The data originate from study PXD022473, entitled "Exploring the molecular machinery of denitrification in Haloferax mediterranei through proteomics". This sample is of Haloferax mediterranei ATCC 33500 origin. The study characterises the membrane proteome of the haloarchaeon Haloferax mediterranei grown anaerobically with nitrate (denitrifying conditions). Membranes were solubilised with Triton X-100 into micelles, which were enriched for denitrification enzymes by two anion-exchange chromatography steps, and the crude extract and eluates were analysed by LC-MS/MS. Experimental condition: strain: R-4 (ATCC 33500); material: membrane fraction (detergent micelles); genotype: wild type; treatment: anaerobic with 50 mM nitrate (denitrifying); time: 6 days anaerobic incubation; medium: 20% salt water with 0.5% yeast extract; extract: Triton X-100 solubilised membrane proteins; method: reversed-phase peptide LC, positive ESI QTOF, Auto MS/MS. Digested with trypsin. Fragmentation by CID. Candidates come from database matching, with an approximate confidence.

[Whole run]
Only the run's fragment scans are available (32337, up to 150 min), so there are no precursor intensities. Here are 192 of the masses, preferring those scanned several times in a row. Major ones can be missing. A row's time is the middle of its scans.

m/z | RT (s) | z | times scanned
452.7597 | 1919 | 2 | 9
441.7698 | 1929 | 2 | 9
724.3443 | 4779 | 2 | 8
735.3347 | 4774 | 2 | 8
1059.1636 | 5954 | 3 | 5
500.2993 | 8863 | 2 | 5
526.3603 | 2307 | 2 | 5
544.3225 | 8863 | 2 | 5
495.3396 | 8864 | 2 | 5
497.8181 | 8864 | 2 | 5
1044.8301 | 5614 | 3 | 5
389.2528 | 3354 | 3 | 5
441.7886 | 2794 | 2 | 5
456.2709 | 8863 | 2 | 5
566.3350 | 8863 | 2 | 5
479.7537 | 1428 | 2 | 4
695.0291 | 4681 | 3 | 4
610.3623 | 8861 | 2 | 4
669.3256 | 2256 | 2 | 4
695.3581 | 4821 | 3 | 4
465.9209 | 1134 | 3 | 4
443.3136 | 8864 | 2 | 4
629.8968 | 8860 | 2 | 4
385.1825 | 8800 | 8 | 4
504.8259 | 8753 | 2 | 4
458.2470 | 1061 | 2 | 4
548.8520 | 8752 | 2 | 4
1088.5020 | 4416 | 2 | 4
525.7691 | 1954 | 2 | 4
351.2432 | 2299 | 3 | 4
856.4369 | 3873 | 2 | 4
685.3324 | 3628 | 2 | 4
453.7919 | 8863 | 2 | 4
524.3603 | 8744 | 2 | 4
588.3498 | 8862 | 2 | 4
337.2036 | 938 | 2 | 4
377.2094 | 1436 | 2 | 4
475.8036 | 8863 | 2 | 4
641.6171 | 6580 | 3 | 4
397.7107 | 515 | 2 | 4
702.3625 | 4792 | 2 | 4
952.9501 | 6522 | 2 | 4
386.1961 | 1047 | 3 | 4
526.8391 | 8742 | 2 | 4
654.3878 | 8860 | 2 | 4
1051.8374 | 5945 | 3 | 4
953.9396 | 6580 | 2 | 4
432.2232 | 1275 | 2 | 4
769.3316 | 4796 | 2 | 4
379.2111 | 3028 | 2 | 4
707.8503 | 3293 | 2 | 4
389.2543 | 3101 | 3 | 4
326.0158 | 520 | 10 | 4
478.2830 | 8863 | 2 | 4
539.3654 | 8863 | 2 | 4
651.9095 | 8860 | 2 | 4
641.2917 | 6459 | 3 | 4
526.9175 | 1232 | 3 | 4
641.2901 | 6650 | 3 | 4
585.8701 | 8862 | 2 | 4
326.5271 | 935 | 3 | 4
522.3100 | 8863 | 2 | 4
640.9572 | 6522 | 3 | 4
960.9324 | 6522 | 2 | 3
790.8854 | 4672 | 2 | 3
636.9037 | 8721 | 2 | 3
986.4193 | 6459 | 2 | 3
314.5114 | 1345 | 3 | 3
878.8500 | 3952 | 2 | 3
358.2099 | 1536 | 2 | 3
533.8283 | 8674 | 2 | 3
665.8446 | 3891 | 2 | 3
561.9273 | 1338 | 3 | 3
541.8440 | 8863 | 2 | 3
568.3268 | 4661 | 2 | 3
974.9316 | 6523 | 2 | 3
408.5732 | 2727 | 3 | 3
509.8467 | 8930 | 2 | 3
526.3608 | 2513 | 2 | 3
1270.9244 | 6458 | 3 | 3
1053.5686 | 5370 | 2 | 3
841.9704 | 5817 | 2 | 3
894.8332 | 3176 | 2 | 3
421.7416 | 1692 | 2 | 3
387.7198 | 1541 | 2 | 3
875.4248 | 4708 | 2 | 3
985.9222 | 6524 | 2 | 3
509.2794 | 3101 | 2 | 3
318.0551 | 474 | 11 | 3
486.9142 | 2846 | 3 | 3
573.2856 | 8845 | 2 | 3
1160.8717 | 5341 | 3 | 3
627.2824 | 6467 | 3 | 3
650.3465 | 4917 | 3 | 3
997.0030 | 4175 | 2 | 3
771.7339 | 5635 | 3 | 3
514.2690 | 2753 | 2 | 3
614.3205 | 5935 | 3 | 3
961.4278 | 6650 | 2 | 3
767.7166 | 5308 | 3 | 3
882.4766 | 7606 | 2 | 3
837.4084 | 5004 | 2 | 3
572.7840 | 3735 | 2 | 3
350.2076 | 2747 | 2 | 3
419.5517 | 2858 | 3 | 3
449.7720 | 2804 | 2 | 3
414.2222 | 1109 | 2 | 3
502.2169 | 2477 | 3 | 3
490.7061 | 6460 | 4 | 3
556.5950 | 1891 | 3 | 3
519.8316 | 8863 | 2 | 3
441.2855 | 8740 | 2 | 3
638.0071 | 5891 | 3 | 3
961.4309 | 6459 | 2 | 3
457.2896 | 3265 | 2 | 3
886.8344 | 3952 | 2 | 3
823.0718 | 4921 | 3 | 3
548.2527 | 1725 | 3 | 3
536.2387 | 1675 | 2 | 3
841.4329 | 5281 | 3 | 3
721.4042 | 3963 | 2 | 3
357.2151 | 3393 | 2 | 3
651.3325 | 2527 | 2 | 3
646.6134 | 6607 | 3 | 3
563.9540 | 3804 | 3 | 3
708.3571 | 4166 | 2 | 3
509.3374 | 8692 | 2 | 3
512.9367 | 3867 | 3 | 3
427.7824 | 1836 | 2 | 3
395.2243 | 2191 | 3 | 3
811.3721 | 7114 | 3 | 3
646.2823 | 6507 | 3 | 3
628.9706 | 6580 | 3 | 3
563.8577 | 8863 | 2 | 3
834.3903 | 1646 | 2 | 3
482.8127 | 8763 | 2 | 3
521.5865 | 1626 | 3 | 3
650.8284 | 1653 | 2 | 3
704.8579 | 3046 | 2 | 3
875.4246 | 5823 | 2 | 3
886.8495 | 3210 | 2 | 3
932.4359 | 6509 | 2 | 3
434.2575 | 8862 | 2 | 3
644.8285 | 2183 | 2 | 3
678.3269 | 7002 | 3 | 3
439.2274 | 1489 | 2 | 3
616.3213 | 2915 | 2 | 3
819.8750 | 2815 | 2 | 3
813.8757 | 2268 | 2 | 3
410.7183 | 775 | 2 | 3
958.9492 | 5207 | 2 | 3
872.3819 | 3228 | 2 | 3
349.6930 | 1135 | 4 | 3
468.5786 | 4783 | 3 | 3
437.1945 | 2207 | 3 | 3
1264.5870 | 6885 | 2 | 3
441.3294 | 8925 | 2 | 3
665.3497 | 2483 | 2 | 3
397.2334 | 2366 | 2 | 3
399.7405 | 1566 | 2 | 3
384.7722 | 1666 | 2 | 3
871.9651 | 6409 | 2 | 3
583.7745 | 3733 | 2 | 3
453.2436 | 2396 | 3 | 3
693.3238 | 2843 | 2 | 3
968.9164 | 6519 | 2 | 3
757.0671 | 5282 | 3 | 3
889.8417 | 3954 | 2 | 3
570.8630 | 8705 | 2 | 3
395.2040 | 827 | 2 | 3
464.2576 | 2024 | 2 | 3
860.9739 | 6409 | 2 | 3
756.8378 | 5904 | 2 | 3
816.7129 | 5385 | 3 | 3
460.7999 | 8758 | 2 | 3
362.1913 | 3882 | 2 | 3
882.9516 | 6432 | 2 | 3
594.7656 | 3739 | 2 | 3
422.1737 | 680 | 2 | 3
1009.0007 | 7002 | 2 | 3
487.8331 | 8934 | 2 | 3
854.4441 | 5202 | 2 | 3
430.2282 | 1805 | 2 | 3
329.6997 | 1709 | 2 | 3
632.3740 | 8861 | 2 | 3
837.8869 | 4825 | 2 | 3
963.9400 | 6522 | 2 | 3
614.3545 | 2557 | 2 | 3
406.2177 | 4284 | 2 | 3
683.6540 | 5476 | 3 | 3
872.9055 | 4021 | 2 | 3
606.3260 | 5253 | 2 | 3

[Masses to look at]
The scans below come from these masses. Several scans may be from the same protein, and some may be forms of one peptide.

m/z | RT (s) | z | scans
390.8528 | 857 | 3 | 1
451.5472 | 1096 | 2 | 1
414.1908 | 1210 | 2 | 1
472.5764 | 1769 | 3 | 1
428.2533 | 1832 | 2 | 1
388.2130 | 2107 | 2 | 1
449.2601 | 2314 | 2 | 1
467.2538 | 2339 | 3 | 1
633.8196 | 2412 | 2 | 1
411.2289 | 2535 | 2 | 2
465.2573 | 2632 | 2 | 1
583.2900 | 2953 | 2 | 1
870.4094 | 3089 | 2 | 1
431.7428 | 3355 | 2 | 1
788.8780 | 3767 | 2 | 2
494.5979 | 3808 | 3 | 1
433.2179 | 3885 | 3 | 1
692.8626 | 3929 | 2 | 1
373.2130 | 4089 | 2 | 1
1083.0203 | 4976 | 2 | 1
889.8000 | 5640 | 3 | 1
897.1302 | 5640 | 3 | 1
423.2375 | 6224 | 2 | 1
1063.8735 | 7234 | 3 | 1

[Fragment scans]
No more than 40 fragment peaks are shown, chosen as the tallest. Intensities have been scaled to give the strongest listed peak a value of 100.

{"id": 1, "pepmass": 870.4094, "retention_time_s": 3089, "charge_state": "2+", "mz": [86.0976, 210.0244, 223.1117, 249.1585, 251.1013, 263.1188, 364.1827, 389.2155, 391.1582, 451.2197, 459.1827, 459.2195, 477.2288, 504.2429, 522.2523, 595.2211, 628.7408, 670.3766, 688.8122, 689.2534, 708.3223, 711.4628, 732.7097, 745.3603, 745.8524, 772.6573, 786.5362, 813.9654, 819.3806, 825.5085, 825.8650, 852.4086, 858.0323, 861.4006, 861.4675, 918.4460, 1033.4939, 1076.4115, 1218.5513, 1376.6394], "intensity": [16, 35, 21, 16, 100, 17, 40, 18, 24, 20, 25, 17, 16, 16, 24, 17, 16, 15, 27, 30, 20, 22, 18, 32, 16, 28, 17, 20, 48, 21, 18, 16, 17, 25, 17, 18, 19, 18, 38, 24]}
Peak annotations:
- y7, 819.3806
- y8, 918.4460
- y11, 1218.5513
- y13, 1376.6394
- y13++, 688.8122
- y14++, 745.3603
- b2, 251.1013
- b3, 364.1827
- b4, 451.2197
- b5, 522.2523
- b7, 708.3223
- b5-H2O, 504.2429
- a2, 223.1117
- prec-H2O++, 861.4006
- L/I immonium, 86.0976
Candidate peptides:
#1 SYLSAGENVDESDVVR - 0.90
Protein: glyceraldehyde-3-phosphate dehydrogenase (NAD(P)(+)) (phosphorylating) (gapA, I3R1S2)

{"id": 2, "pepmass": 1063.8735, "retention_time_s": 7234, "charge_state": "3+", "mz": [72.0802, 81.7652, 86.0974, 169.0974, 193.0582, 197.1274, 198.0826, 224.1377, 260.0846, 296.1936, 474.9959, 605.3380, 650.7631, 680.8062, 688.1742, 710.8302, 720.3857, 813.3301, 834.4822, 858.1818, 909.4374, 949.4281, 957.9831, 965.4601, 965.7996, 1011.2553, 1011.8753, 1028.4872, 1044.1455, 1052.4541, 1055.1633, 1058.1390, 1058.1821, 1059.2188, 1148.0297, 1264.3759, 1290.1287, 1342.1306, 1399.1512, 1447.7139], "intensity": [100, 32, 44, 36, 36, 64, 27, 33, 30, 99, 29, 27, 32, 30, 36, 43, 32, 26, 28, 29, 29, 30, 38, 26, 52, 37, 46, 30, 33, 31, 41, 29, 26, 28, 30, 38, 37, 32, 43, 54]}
Peak annotations: no assignments
Candidate peptides: no peptide assigned

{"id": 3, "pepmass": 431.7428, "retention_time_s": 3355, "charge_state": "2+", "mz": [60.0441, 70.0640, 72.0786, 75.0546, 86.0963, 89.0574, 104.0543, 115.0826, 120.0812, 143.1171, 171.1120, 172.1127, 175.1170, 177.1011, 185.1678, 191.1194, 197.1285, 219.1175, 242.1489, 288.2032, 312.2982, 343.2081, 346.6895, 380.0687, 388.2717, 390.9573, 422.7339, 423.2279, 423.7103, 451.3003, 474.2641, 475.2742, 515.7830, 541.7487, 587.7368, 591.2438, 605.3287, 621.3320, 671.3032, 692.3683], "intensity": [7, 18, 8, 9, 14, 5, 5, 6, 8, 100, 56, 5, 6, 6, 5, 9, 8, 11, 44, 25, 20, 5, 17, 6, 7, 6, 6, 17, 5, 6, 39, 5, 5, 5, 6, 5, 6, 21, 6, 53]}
Peak annotations:
- y1, 175.1170
- y2, 288.2032
- y4, 474.2641
- y5, 621.3320
- y6, 692.3683
- y6++, 346.6895
- b2, 171.1120
- b3, 242.1489
- a2, 143.1171
- prec-H2O++, 422.7339
- prec-NH3++, 423.2279
- L/I immonium, 86.0963
- F immonium, 120.0812
Candidate peptides:
#1 GIAFGELR - 0.70
Protein: CAAX protease (HFX_2059, I3R691), if the peptide is right

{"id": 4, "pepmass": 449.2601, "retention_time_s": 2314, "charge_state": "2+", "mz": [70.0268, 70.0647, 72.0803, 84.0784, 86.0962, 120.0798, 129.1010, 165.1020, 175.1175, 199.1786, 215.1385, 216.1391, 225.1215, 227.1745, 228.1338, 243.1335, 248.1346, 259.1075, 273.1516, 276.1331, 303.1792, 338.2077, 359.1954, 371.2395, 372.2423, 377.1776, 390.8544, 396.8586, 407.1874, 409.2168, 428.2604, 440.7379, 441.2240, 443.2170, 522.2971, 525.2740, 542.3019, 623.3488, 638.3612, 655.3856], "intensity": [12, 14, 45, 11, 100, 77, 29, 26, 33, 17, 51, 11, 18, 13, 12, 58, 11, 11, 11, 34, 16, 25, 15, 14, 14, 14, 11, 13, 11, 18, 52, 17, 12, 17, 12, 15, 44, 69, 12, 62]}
Peak annotations:
- y1, 175.1175
- y3, 371.2395
- y4, 428.2604
- y5, 542.3019
- y6, 655.3856
- b2, 243.1335
- y5-NH3, 525.2740
- y6-NH3, 638.3612
- b2-H2O, 225.1215
- b3-H2O, 338.2077
- a2, 215.1385
- int. LL-CO, 199.1786
- int. LL, 227.1745
- int. LN, 228.1338
- P immonium, 70.0647
- V immonium, 72.0803
- L/I immonium, 86.0962
- a2 isotope, 216.1391
Candidate peptides:
#1 ELLNGPVR - 0.99
Protein: DUF8071 domain-containing protein (HFX_5262, I3RA34)

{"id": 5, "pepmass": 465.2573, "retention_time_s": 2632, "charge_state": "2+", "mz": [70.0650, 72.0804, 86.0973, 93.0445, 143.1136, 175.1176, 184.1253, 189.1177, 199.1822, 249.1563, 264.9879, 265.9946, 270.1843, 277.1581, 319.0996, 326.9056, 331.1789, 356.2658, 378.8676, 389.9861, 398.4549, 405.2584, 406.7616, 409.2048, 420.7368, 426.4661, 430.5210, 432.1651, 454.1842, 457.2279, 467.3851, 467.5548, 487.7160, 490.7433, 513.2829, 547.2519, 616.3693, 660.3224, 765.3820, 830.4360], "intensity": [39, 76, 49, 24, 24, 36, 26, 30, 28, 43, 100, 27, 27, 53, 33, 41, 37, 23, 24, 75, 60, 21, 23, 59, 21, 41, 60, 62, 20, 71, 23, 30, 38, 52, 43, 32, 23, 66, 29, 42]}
Peak annotations:
- y1, 175.1176
- y5, 547.2519
- y6, 660.3224
- y8, 830.4360
- b3, 270.1843
- V immonium, 72.0804
- L/I immonium, 86.0973
Candidate peptides:
#1 VGILDAADR - 0.65
Protein: ABC transporter ATP-binding protein (ccmA, I3R9K8), if the peptide is right

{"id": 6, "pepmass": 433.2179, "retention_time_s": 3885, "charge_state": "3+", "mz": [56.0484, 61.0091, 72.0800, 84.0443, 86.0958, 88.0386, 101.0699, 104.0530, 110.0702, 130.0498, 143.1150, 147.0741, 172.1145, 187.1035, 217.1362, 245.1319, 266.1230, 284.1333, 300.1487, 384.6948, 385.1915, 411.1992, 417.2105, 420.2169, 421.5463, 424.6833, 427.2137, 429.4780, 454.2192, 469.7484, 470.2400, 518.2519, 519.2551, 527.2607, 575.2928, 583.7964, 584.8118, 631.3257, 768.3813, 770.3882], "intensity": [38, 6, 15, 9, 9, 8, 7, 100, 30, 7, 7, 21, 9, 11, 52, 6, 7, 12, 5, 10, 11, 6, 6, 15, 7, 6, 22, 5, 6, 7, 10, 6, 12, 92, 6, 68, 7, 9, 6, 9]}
Peak annotations:
- y1, 147.0741
- y2, 284.1333
- y5, 631.3257
- y6, 768.3813
- y6++, 384.6948
- y7++, 420.2169
- y8++, 469.7484
- y9++, 527.2607
- y10++, 583.7964
- b2, 245.1319
- y1-NH3, 130.0498
- y2-H2O, 266.1230
- y7-H2O++, 411.1992
- y9-H2O++, 518.2519
- y10-NH3++, 575.2928
- a2, 217.1362
- prec-H2O+++, 427.2137
- V immonium, 72.0800
- Q-NH3 immonium, 84.0443
- L/I immonium, 86.0958
- D immonium, 88.0386
- Q immonium, 101.0699
- M immonium, 104.0530
- H immonium, 110.0702
Candidate peptides:
#1 MLDVAHFVTHQ - 0.99
Protein: glyceraldehyde-3-phosphate dehydrogenase (NAD(P)(+)) (phosphorylating) (gapA, I3R1S2)

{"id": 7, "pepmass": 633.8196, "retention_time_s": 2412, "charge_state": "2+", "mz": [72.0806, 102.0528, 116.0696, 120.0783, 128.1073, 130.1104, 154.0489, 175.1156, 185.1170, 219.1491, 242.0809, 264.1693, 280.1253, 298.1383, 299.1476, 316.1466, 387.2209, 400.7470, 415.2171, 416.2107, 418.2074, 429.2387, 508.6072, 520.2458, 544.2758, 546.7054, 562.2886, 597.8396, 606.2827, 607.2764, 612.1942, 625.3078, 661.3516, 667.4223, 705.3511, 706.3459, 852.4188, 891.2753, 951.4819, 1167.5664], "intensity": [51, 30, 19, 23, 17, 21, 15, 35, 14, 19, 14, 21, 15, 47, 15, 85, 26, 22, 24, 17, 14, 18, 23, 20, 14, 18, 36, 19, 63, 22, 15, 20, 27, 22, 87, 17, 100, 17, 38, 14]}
Peak annotations:
- y1, 175.1156
- y3, 418.2074
- y5, 606.2827
- y6, 705.3511
- y7, 852.4188
- y8, 951.4819
- y10, 1167.5664
- b3, 316.1466
- b4, 415.2171
- b5, 562.2886
- b6, 661.3516
- b3-H2O, 298.1383
- b5-H2O, 544.2758
- a4, 387.2209
- prec-NH3++, 625.3078
- V immonium, 72.0806
- F immonium, 120.0783
Candidate peptides:
#1 VSEVFVSTNER - 0.99
Protein: Glucose-1-phosphate thymidylyltransferase (graD, I3R3I7)

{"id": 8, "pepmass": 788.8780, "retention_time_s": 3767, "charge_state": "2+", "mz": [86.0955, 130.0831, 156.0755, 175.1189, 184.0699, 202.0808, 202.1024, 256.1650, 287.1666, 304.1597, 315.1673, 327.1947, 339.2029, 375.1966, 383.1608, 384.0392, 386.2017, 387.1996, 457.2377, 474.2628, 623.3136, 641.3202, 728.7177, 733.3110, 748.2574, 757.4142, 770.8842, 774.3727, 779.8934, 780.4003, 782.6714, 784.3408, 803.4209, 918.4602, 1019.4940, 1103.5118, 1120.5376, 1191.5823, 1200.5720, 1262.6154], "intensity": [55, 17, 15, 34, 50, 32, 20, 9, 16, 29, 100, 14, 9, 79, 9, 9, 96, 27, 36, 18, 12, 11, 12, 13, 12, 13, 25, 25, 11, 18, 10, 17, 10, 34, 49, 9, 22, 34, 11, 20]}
Peak annotations: no assignments
Candidate peptides: not identified

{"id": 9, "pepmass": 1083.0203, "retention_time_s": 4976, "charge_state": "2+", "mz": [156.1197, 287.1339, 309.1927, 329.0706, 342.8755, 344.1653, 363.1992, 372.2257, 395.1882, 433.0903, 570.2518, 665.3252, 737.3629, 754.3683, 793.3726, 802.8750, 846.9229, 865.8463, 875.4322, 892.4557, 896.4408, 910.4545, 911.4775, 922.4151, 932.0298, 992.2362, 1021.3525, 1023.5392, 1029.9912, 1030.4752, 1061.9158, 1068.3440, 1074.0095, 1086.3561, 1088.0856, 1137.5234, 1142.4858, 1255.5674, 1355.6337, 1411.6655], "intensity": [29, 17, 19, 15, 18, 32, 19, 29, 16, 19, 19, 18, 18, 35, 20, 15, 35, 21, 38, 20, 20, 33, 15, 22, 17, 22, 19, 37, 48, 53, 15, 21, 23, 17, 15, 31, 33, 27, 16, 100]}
Peak annotations:
- y3, 363.1992
- y8, 922.4151
- y10, 1142.4858
- y11, 1255.5674
- y13, 1411.6655
- y16++, 846.9229
- y17++, 875.4322
- b7, 570.2518
- b9, 754.3683
- b11, 910.4545
- b12, 1023.5392
- b8-H2O, 665.3252
- b10-H2O, 793.3726
- b11-H2O, 892.4557
- prec-H2O++, 1074.0095
Candidate peptides:
#1 AAADSGPLAGVLGYTDDEVTSR - 0.90
Protein: glyceraldehyde-3-phosphate dehydrogenase (NAD(P)(+)) (phosphorylating) (gapA, I3R1S2)

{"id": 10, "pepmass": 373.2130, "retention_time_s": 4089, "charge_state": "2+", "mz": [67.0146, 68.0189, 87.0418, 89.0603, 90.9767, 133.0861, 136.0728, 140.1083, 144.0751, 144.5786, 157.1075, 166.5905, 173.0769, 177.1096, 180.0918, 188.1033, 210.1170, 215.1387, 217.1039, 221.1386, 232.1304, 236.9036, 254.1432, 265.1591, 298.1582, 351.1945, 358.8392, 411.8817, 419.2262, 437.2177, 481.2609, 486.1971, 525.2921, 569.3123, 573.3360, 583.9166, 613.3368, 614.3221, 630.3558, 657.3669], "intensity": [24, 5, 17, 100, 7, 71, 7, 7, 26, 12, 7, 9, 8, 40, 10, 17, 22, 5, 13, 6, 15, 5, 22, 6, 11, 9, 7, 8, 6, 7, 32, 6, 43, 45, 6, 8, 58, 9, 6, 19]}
Peak annotations: no assignments
Candidate peptides: none found

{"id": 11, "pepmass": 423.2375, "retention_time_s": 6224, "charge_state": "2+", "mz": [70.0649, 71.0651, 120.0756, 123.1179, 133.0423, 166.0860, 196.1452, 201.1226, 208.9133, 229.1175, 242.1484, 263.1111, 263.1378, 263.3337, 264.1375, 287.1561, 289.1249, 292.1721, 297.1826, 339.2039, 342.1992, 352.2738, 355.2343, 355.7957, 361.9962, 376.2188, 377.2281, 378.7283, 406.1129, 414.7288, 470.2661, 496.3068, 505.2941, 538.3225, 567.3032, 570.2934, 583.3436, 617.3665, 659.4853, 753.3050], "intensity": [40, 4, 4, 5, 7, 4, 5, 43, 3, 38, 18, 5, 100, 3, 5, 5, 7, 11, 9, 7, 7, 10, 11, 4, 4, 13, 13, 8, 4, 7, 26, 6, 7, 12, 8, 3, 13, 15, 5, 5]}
Peak annotations:
- y1, 166.0860
- y2, 263.1378
- y3, 376.2188
- y5, 617.3665
- b2, 229.1175
- b3, 342.1992
- b4, 470.2661
- b5, 583.3436
- a2, 201.1226
- prec-NH3++, 414.7288
- int. LQ, 242.1484
- int. QLP, 339.2039
- int. ILQ, 355.2343
- P immonium, 70.0649
Candidate peptides:
#1 DILQLPF - 0.90
Protein: glyceraldehyde-3-phosphate dehydrogenase (NAD(P)(+)) (phosphorylating) (gapA, I3R1S2)

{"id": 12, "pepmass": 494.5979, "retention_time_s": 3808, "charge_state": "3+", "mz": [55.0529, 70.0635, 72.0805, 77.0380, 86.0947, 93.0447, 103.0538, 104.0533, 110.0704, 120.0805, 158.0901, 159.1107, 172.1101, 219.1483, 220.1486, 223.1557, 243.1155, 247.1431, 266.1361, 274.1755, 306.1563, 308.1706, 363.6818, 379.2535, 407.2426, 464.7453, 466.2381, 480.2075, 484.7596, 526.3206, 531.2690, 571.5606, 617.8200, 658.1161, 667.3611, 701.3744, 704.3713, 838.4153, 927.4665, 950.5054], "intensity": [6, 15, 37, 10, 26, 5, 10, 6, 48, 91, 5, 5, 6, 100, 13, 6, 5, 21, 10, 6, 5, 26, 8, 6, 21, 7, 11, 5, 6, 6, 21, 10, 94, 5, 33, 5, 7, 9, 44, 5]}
Peak annotations:
- y2, 306.1563
- y4, 531.2690
- y4++, 266.1361
- y6, 701.3744
- y8, 927.4665
- y11++, 617.8200
- b2, 247.1431
- b9, 950.5054
- y1-NH3, 158.0901
- a2, 219.1483
- int. GLH, 308.1706
- P immonium, 70.0635
- V immonium, 72.0805
- L/I immonium, 86.0947
- M immonium, 104.0533
- H immonium, 110.0704
- F immonium, 120.0805
Candidate peptides:
#1 FVGLHPEGIPQMR with an M+1 precursor - 0.99
Protein: DUF8071 domain-containing protein (HFX_5262, I3RA34)

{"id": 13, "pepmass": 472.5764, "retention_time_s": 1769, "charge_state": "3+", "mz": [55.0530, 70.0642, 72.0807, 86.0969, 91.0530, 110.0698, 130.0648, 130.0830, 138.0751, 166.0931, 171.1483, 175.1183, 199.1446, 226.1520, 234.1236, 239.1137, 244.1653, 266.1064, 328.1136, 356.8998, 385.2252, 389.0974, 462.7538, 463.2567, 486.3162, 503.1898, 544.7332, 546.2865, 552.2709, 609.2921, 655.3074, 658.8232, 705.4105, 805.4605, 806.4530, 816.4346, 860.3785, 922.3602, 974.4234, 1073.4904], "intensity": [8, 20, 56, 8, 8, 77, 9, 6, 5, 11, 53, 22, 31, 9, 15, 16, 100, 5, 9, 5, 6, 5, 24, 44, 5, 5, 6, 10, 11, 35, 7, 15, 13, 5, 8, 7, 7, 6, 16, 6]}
Peak annotations:
- y2, 244.1653
- y9++, 552.2709
- y10++, 609.2921
- y11++, 658.8232
- b2, 199.1446
- b8-H2O++, 462.7538
- a2, 171.1483
- int. PDD, 328.1136
- P immonium, 70.0642
- V immonium, 72.0807
Candidate peptides:
#1 VVNFQEKPDDPK - 0.90
Protein: Glucose-1-phosphate thymidylyltransferase (graD, I3R3I7)

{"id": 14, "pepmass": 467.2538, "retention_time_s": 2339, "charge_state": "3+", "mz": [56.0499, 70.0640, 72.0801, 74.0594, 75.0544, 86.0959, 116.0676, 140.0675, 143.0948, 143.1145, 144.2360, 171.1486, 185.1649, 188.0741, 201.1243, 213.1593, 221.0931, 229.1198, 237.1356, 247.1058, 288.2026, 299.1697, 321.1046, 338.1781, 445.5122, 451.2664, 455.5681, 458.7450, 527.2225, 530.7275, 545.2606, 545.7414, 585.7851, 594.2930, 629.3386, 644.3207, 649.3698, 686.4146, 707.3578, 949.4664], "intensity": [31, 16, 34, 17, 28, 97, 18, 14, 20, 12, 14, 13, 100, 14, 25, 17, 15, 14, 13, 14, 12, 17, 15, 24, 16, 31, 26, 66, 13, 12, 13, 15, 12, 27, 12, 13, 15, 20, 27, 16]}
Peak annotations:
- y2, 338.1781
- y3, 451.2664
- y10++, 594.2930
- b2, 213.1593
- b6, 649.3698
- b9, 949.4664
- y10-NH3++, 585.7851
- a2, 185.1649
- int. VH, 237.1356
- int. GQL, 299.1697
- V immonium, 72.0801
- L/I immonium, 86.0959
Candidate peptides:
#1 LVVHEADGQLYR - 0.90
Protein: Pyridoxamine 5'-phosphate oxidase family protein (C439_08125, M0J3I1)

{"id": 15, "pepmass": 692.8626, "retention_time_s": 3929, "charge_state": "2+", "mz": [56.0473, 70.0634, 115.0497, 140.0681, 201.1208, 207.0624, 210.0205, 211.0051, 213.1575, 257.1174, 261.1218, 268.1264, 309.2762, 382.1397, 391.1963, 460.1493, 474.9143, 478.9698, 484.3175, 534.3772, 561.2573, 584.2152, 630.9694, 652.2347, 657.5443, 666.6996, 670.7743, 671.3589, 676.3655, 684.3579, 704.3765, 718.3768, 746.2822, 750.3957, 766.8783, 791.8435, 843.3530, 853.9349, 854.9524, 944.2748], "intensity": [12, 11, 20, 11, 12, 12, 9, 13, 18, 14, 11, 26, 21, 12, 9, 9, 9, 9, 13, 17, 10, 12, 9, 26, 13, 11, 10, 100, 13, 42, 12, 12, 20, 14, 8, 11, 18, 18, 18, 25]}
Peak annotations: no assignments
Candidate peptides: not identified

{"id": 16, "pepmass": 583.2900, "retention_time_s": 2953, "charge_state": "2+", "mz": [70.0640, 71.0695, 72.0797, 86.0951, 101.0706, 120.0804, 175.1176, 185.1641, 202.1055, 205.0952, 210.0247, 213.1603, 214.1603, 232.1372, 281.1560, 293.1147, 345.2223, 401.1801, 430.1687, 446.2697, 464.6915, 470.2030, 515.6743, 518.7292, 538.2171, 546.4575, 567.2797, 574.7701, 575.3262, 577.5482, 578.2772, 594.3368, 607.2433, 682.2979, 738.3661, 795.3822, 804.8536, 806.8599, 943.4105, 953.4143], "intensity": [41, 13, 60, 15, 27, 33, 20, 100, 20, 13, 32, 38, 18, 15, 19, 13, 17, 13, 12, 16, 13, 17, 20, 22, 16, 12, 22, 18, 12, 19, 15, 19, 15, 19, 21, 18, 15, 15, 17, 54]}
Peak annotations:
- y5, 567.2797
- y6, 682.2979
- y9, 953.4143
- b2, 213.1603
- a2, 185.1641
- prec-NH3++, 574.7701
- V immonium, 72.0797
- L/I immonium, 86.0951
- F immonium, 120.0804
Candidate peptides:
#1 LVGDVDFDSAK - 0.90
Protein: Bifunctional protein FolD (folD, I3R8G7)

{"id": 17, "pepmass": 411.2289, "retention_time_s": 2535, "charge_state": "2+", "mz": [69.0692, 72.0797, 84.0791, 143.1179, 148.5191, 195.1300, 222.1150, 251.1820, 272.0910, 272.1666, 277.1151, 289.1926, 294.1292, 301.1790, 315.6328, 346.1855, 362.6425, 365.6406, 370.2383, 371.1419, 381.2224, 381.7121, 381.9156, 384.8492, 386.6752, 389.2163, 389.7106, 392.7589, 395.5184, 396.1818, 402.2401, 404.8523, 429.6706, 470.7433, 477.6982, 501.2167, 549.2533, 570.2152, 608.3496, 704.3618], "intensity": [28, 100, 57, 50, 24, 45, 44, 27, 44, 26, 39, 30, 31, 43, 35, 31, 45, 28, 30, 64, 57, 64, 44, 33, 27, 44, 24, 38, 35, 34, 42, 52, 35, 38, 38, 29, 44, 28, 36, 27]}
Peak annotations: no assignments
Candidate peptides: none found

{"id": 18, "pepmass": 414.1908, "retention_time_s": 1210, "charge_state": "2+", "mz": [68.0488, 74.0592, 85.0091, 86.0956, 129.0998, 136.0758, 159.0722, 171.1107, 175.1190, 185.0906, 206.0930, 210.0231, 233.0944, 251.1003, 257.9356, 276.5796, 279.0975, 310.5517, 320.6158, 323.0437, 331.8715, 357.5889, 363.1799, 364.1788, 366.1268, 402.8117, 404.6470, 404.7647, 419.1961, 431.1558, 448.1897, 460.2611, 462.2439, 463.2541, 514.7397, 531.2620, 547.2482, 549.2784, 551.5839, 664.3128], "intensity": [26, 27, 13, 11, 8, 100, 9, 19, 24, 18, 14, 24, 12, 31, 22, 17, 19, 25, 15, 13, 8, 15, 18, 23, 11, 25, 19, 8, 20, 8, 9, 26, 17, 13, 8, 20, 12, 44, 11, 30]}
Peak annotations:
- y1, 175.1190
- y3, 363.1799
- y4, 462.2439
- y5, 549.2784
- y6, 664.3128
- b2, 279.0975
- b3, 366.1268
- y5-H2O, 531.2620
- a2, 251.1003
- Y immonium, 136.0758
Candidate peptides:
#1 YDSVMGR - 0.99
Protein: glyceraldehyde-3-phosphate dehydrogenase (NAD(P)(+)) (phosphorylating) (gapA, I3R1S2)

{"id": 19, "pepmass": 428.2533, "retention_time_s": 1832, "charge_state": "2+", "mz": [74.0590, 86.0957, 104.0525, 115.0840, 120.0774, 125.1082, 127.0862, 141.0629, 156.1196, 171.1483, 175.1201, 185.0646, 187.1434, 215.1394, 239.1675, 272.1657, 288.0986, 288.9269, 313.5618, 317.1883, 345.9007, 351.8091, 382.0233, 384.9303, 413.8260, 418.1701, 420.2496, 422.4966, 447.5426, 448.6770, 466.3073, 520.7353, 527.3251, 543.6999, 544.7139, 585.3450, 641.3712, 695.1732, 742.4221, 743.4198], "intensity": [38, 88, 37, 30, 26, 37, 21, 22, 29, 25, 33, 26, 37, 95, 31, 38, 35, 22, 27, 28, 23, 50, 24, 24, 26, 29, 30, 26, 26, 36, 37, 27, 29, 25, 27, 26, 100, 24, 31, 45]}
Peak annotations:
- y1, 175.1201
- y5, 527.3251
- y7, 641.3712
- y8, 742.4221
- b2, 215.1394
- b3, 272.1657
- a2, 187.1434
- T immonium, 74.0590
- L/I immonium, 86.0957
Candidate peptides:
#1 LTGGAALPR - 0.90
Protein: SGNH hydrolase-type esterase domain-containing protein (HFX_1677, I3R573)

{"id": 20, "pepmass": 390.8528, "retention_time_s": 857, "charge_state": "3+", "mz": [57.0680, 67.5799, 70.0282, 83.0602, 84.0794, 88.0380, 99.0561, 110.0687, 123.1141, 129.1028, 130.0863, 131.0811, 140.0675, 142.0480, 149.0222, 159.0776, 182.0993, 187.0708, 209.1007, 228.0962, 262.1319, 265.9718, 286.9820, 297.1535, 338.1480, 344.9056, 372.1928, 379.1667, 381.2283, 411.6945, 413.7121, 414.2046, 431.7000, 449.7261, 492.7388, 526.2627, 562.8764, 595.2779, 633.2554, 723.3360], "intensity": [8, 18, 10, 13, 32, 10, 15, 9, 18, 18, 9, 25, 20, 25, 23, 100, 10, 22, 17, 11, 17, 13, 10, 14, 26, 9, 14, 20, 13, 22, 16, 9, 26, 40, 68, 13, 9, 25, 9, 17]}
Peak annotations:
- y8++, 413.7121
- y10++, 492.7388
- b2, 187.0708
- b6, 595.2779
- y1-H2O, 129.1028
- y1-NH3, 130.0863
- y4-H2O, 372.1928
- a1, 88.0380
- a2, 159.0776
- K-NH3 immonium, 84.0794
- H immonium, 110.0687
Candidate peptides:
#1 DASAHLDAGADK - 0.90
Protein: glyceraldehyde-3-phosphate dehydrogenase (NAD(P)(+)) (phosphorylating) (gapA, I3R1S2)

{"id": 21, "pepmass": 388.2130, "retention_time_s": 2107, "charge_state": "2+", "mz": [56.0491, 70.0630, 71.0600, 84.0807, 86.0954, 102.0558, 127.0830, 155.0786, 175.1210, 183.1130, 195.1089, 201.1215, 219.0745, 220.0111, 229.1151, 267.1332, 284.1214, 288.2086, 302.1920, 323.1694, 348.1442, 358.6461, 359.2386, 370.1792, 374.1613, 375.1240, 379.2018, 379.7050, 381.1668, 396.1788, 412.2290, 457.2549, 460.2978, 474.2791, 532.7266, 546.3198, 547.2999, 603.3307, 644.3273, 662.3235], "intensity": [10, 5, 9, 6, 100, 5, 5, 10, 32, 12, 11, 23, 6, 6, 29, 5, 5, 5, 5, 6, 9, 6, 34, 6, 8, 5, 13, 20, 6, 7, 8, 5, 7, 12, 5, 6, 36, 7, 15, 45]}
Peak annotations:
- y1, 175.1210
- y2, 288.2086
- y3, 359.2386
- y5, 547.2999
- y6, 662.3235
- b2, 229.1151
- y6-H2O, 644.3273
- a2, 201.1215
- prec-H2O++, 379.2018
- L/I immonium, 86.0954
Candidate peptides:
#1 LDGMAIR - 0.90
Protein: glyceraldehyde-3-phosphate dehydrogenase (NAD(P)(+)) (phosphorylating) (gapA, I3R1S2)

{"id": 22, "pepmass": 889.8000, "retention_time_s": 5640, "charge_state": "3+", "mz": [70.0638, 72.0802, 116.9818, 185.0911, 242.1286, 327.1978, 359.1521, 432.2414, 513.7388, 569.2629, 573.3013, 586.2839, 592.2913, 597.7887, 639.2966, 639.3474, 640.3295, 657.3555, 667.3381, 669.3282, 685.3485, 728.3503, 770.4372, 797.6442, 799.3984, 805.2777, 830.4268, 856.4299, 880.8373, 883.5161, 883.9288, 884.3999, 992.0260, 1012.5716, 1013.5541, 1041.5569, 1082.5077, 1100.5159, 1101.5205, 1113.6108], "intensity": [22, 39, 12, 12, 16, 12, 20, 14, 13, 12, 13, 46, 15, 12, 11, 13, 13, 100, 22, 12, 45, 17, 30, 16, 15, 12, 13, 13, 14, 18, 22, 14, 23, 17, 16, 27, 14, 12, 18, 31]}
Peak annotations:
- y4, 432.2414
- y6, 657.3555
- y7, 770.4372
- y8, 883.5161
- y9, 1012.5716
- y10, 1113.6108
- y20++, 992.0260
- y21++, 1041.5569
- b4, 359.1521
- b6, 586.2839
- b7, 685.3485
- y6-H2O, 639.3474
- y6-NH3, 640.3295
- b6-NH3, 569.2629
- b7-H2O, 667.3381
- P immonium, 70.0638
- V immonium, 72.0802
Candidate peptides:
#1 SAAENIVPTTTGAAQAATEILPQLDGK - 0.90
Protein: glyceraldehyde-3-phosphate dehydrogenase (NAD(P)(+)) (phosphorylating) (gapA, I3R1S2)

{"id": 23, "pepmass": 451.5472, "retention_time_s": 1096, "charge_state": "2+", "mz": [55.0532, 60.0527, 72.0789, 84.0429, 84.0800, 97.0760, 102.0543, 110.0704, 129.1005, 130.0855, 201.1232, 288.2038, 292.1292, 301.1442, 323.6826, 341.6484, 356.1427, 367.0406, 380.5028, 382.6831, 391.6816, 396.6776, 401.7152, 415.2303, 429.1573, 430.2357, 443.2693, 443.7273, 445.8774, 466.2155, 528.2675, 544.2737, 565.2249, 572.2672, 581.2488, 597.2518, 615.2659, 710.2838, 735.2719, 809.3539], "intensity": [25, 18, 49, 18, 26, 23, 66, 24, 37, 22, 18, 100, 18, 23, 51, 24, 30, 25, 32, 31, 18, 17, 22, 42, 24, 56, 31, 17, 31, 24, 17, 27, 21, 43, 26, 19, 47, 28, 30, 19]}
Peak annotations: no assignments
Candidate peptides: unassigned

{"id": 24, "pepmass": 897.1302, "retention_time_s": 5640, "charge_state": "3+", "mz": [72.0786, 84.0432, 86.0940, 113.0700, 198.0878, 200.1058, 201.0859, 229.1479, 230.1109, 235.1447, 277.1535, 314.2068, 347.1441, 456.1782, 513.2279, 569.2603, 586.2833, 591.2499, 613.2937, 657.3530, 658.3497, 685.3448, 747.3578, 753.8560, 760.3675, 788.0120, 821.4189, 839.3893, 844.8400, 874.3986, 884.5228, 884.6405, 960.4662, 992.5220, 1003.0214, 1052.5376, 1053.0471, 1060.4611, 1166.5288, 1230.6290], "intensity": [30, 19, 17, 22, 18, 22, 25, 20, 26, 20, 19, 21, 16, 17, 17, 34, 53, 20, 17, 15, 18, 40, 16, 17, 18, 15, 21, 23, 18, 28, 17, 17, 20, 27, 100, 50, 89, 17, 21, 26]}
Peak annotations:
- y6, 657.3530
- y20++, 1003.0214
- y21++, 1052.5376
- y24++, 1230.6290
- b3, 230.1109
- b6, 586.2833
- b7, 685.3448
- b5-NH3, 456.1782
- b6-NH3, 569.2603
- V immonium, 72.0786
- E-H2O immonium, 84.0432
- L/I immonium, 86.0940
- y21++ isotope, 1053.0471
Candidate peptides:
#1 SAAENIVPTTTGAAQAATEILPQLDGK and a sodium ion in place of a proton (+21.982 Da), position not fixed by the fragments - 0.40
Protein: glyceraldehyde-3-phosphate dehydrogenase (NAD(P)(+)) (phosphorylating) (gapA, I3R1S2), if the peptide is right

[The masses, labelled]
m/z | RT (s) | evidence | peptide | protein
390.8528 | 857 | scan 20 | DASAHLDAGADK | gapA
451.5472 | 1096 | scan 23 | not assigned | -
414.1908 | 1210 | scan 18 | YDSVMGR | gapA
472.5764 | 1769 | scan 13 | VVNFQEKPDDPK | graD
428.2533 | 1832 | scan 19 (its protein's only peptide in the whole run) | LTGGAALPR | SGNH hydrolase-type esterase domain-containing protein (I3R573) (rests on one peptide)
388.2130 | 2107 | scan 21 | LDGMAIR | gapA
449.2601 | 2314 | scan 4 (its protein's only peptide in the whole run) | ELLNGPVR | DUF8071 domain-containing protein (I3RA34) (rests on one peptide)
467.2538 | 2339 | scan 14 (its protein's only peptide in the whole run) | LVVHEADGQLYR | Pyridoxamine 5'-phosphate oxidase family protein (M0J3I1) (rests on one peptide)
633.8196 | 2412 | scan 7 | VSEVFVSTNER | graD
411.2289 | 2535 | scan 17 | not assigned | -
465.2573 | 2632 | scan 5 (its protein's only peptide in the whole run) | VGILDAADR (uncertain) | ccmA, if the peptide is right (rests on one peptide)
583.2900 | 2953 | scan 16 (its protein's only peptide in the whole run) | LVGDVDFDSAK | folD (rests on one peptide)
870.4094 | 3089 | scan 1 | SYLSAGENVDESDVVR | gapA
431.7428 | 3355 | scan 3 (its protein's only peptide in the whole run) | GIAFGELR (uncertain) | CAAX protease (I3R691), if the peptide is right (rests on one peptide)
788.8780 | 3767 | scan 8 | not assigned | -
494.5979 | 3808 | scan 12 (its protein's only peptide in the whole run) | FVGLHPEGIPQMR with an M+1 precursor | DUF8071 domain-containing protein (I3RA34) (rests on one peptide)
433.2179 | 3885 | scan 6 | MLDVAHFVTHQ | gapA
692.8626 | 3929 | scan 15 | not assigned | -
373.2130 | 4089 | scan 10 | not assigned | -
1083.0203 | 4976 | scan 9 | AAADSGPLAGVLGYTDDEVTSR | gapA
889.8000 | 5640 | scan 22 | SAAENIVPTTTGAAQAATEILPQLDGK | gapA
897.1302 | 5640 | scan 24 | SAAENIVPTTTGAAQAATEILPQLDGK and a sodium ion in place of a proton (+21.982 Da), position not fixed by the fragments (only a guess) | gapA, if the peptide is right
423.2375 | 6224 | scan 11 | DILQLPF | gapA
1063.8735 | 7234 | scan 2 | not assigned | -

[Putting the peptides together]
- Scans 1, 6, 9, 11, 18, 20, 21 and 22: 8 peptides of glyceraldehyde-3-phosphate dehydrogenase (NAD(P)(+)) (phosphorylating) (gapA, I3R1S2). These scans cover residues 5-20, 63-69, 120-131, 215-248, 278-306 and 340-350 of its 350 residues. Scan 24 may belong here too.
- Scans 4 and 12: 2 peptides of DUF8071 domain-containing protein (HFX_5262, I3RA34). These scans cover residues 61-68 and 221-233 of its 235 residues.
- Scans 7 and 13: 2 peptides of Glucose-1-phosphate thymidylyltransferase (graD, I3R3I7). These scans cover residues 47-57 and 159-170 of its 322 residues.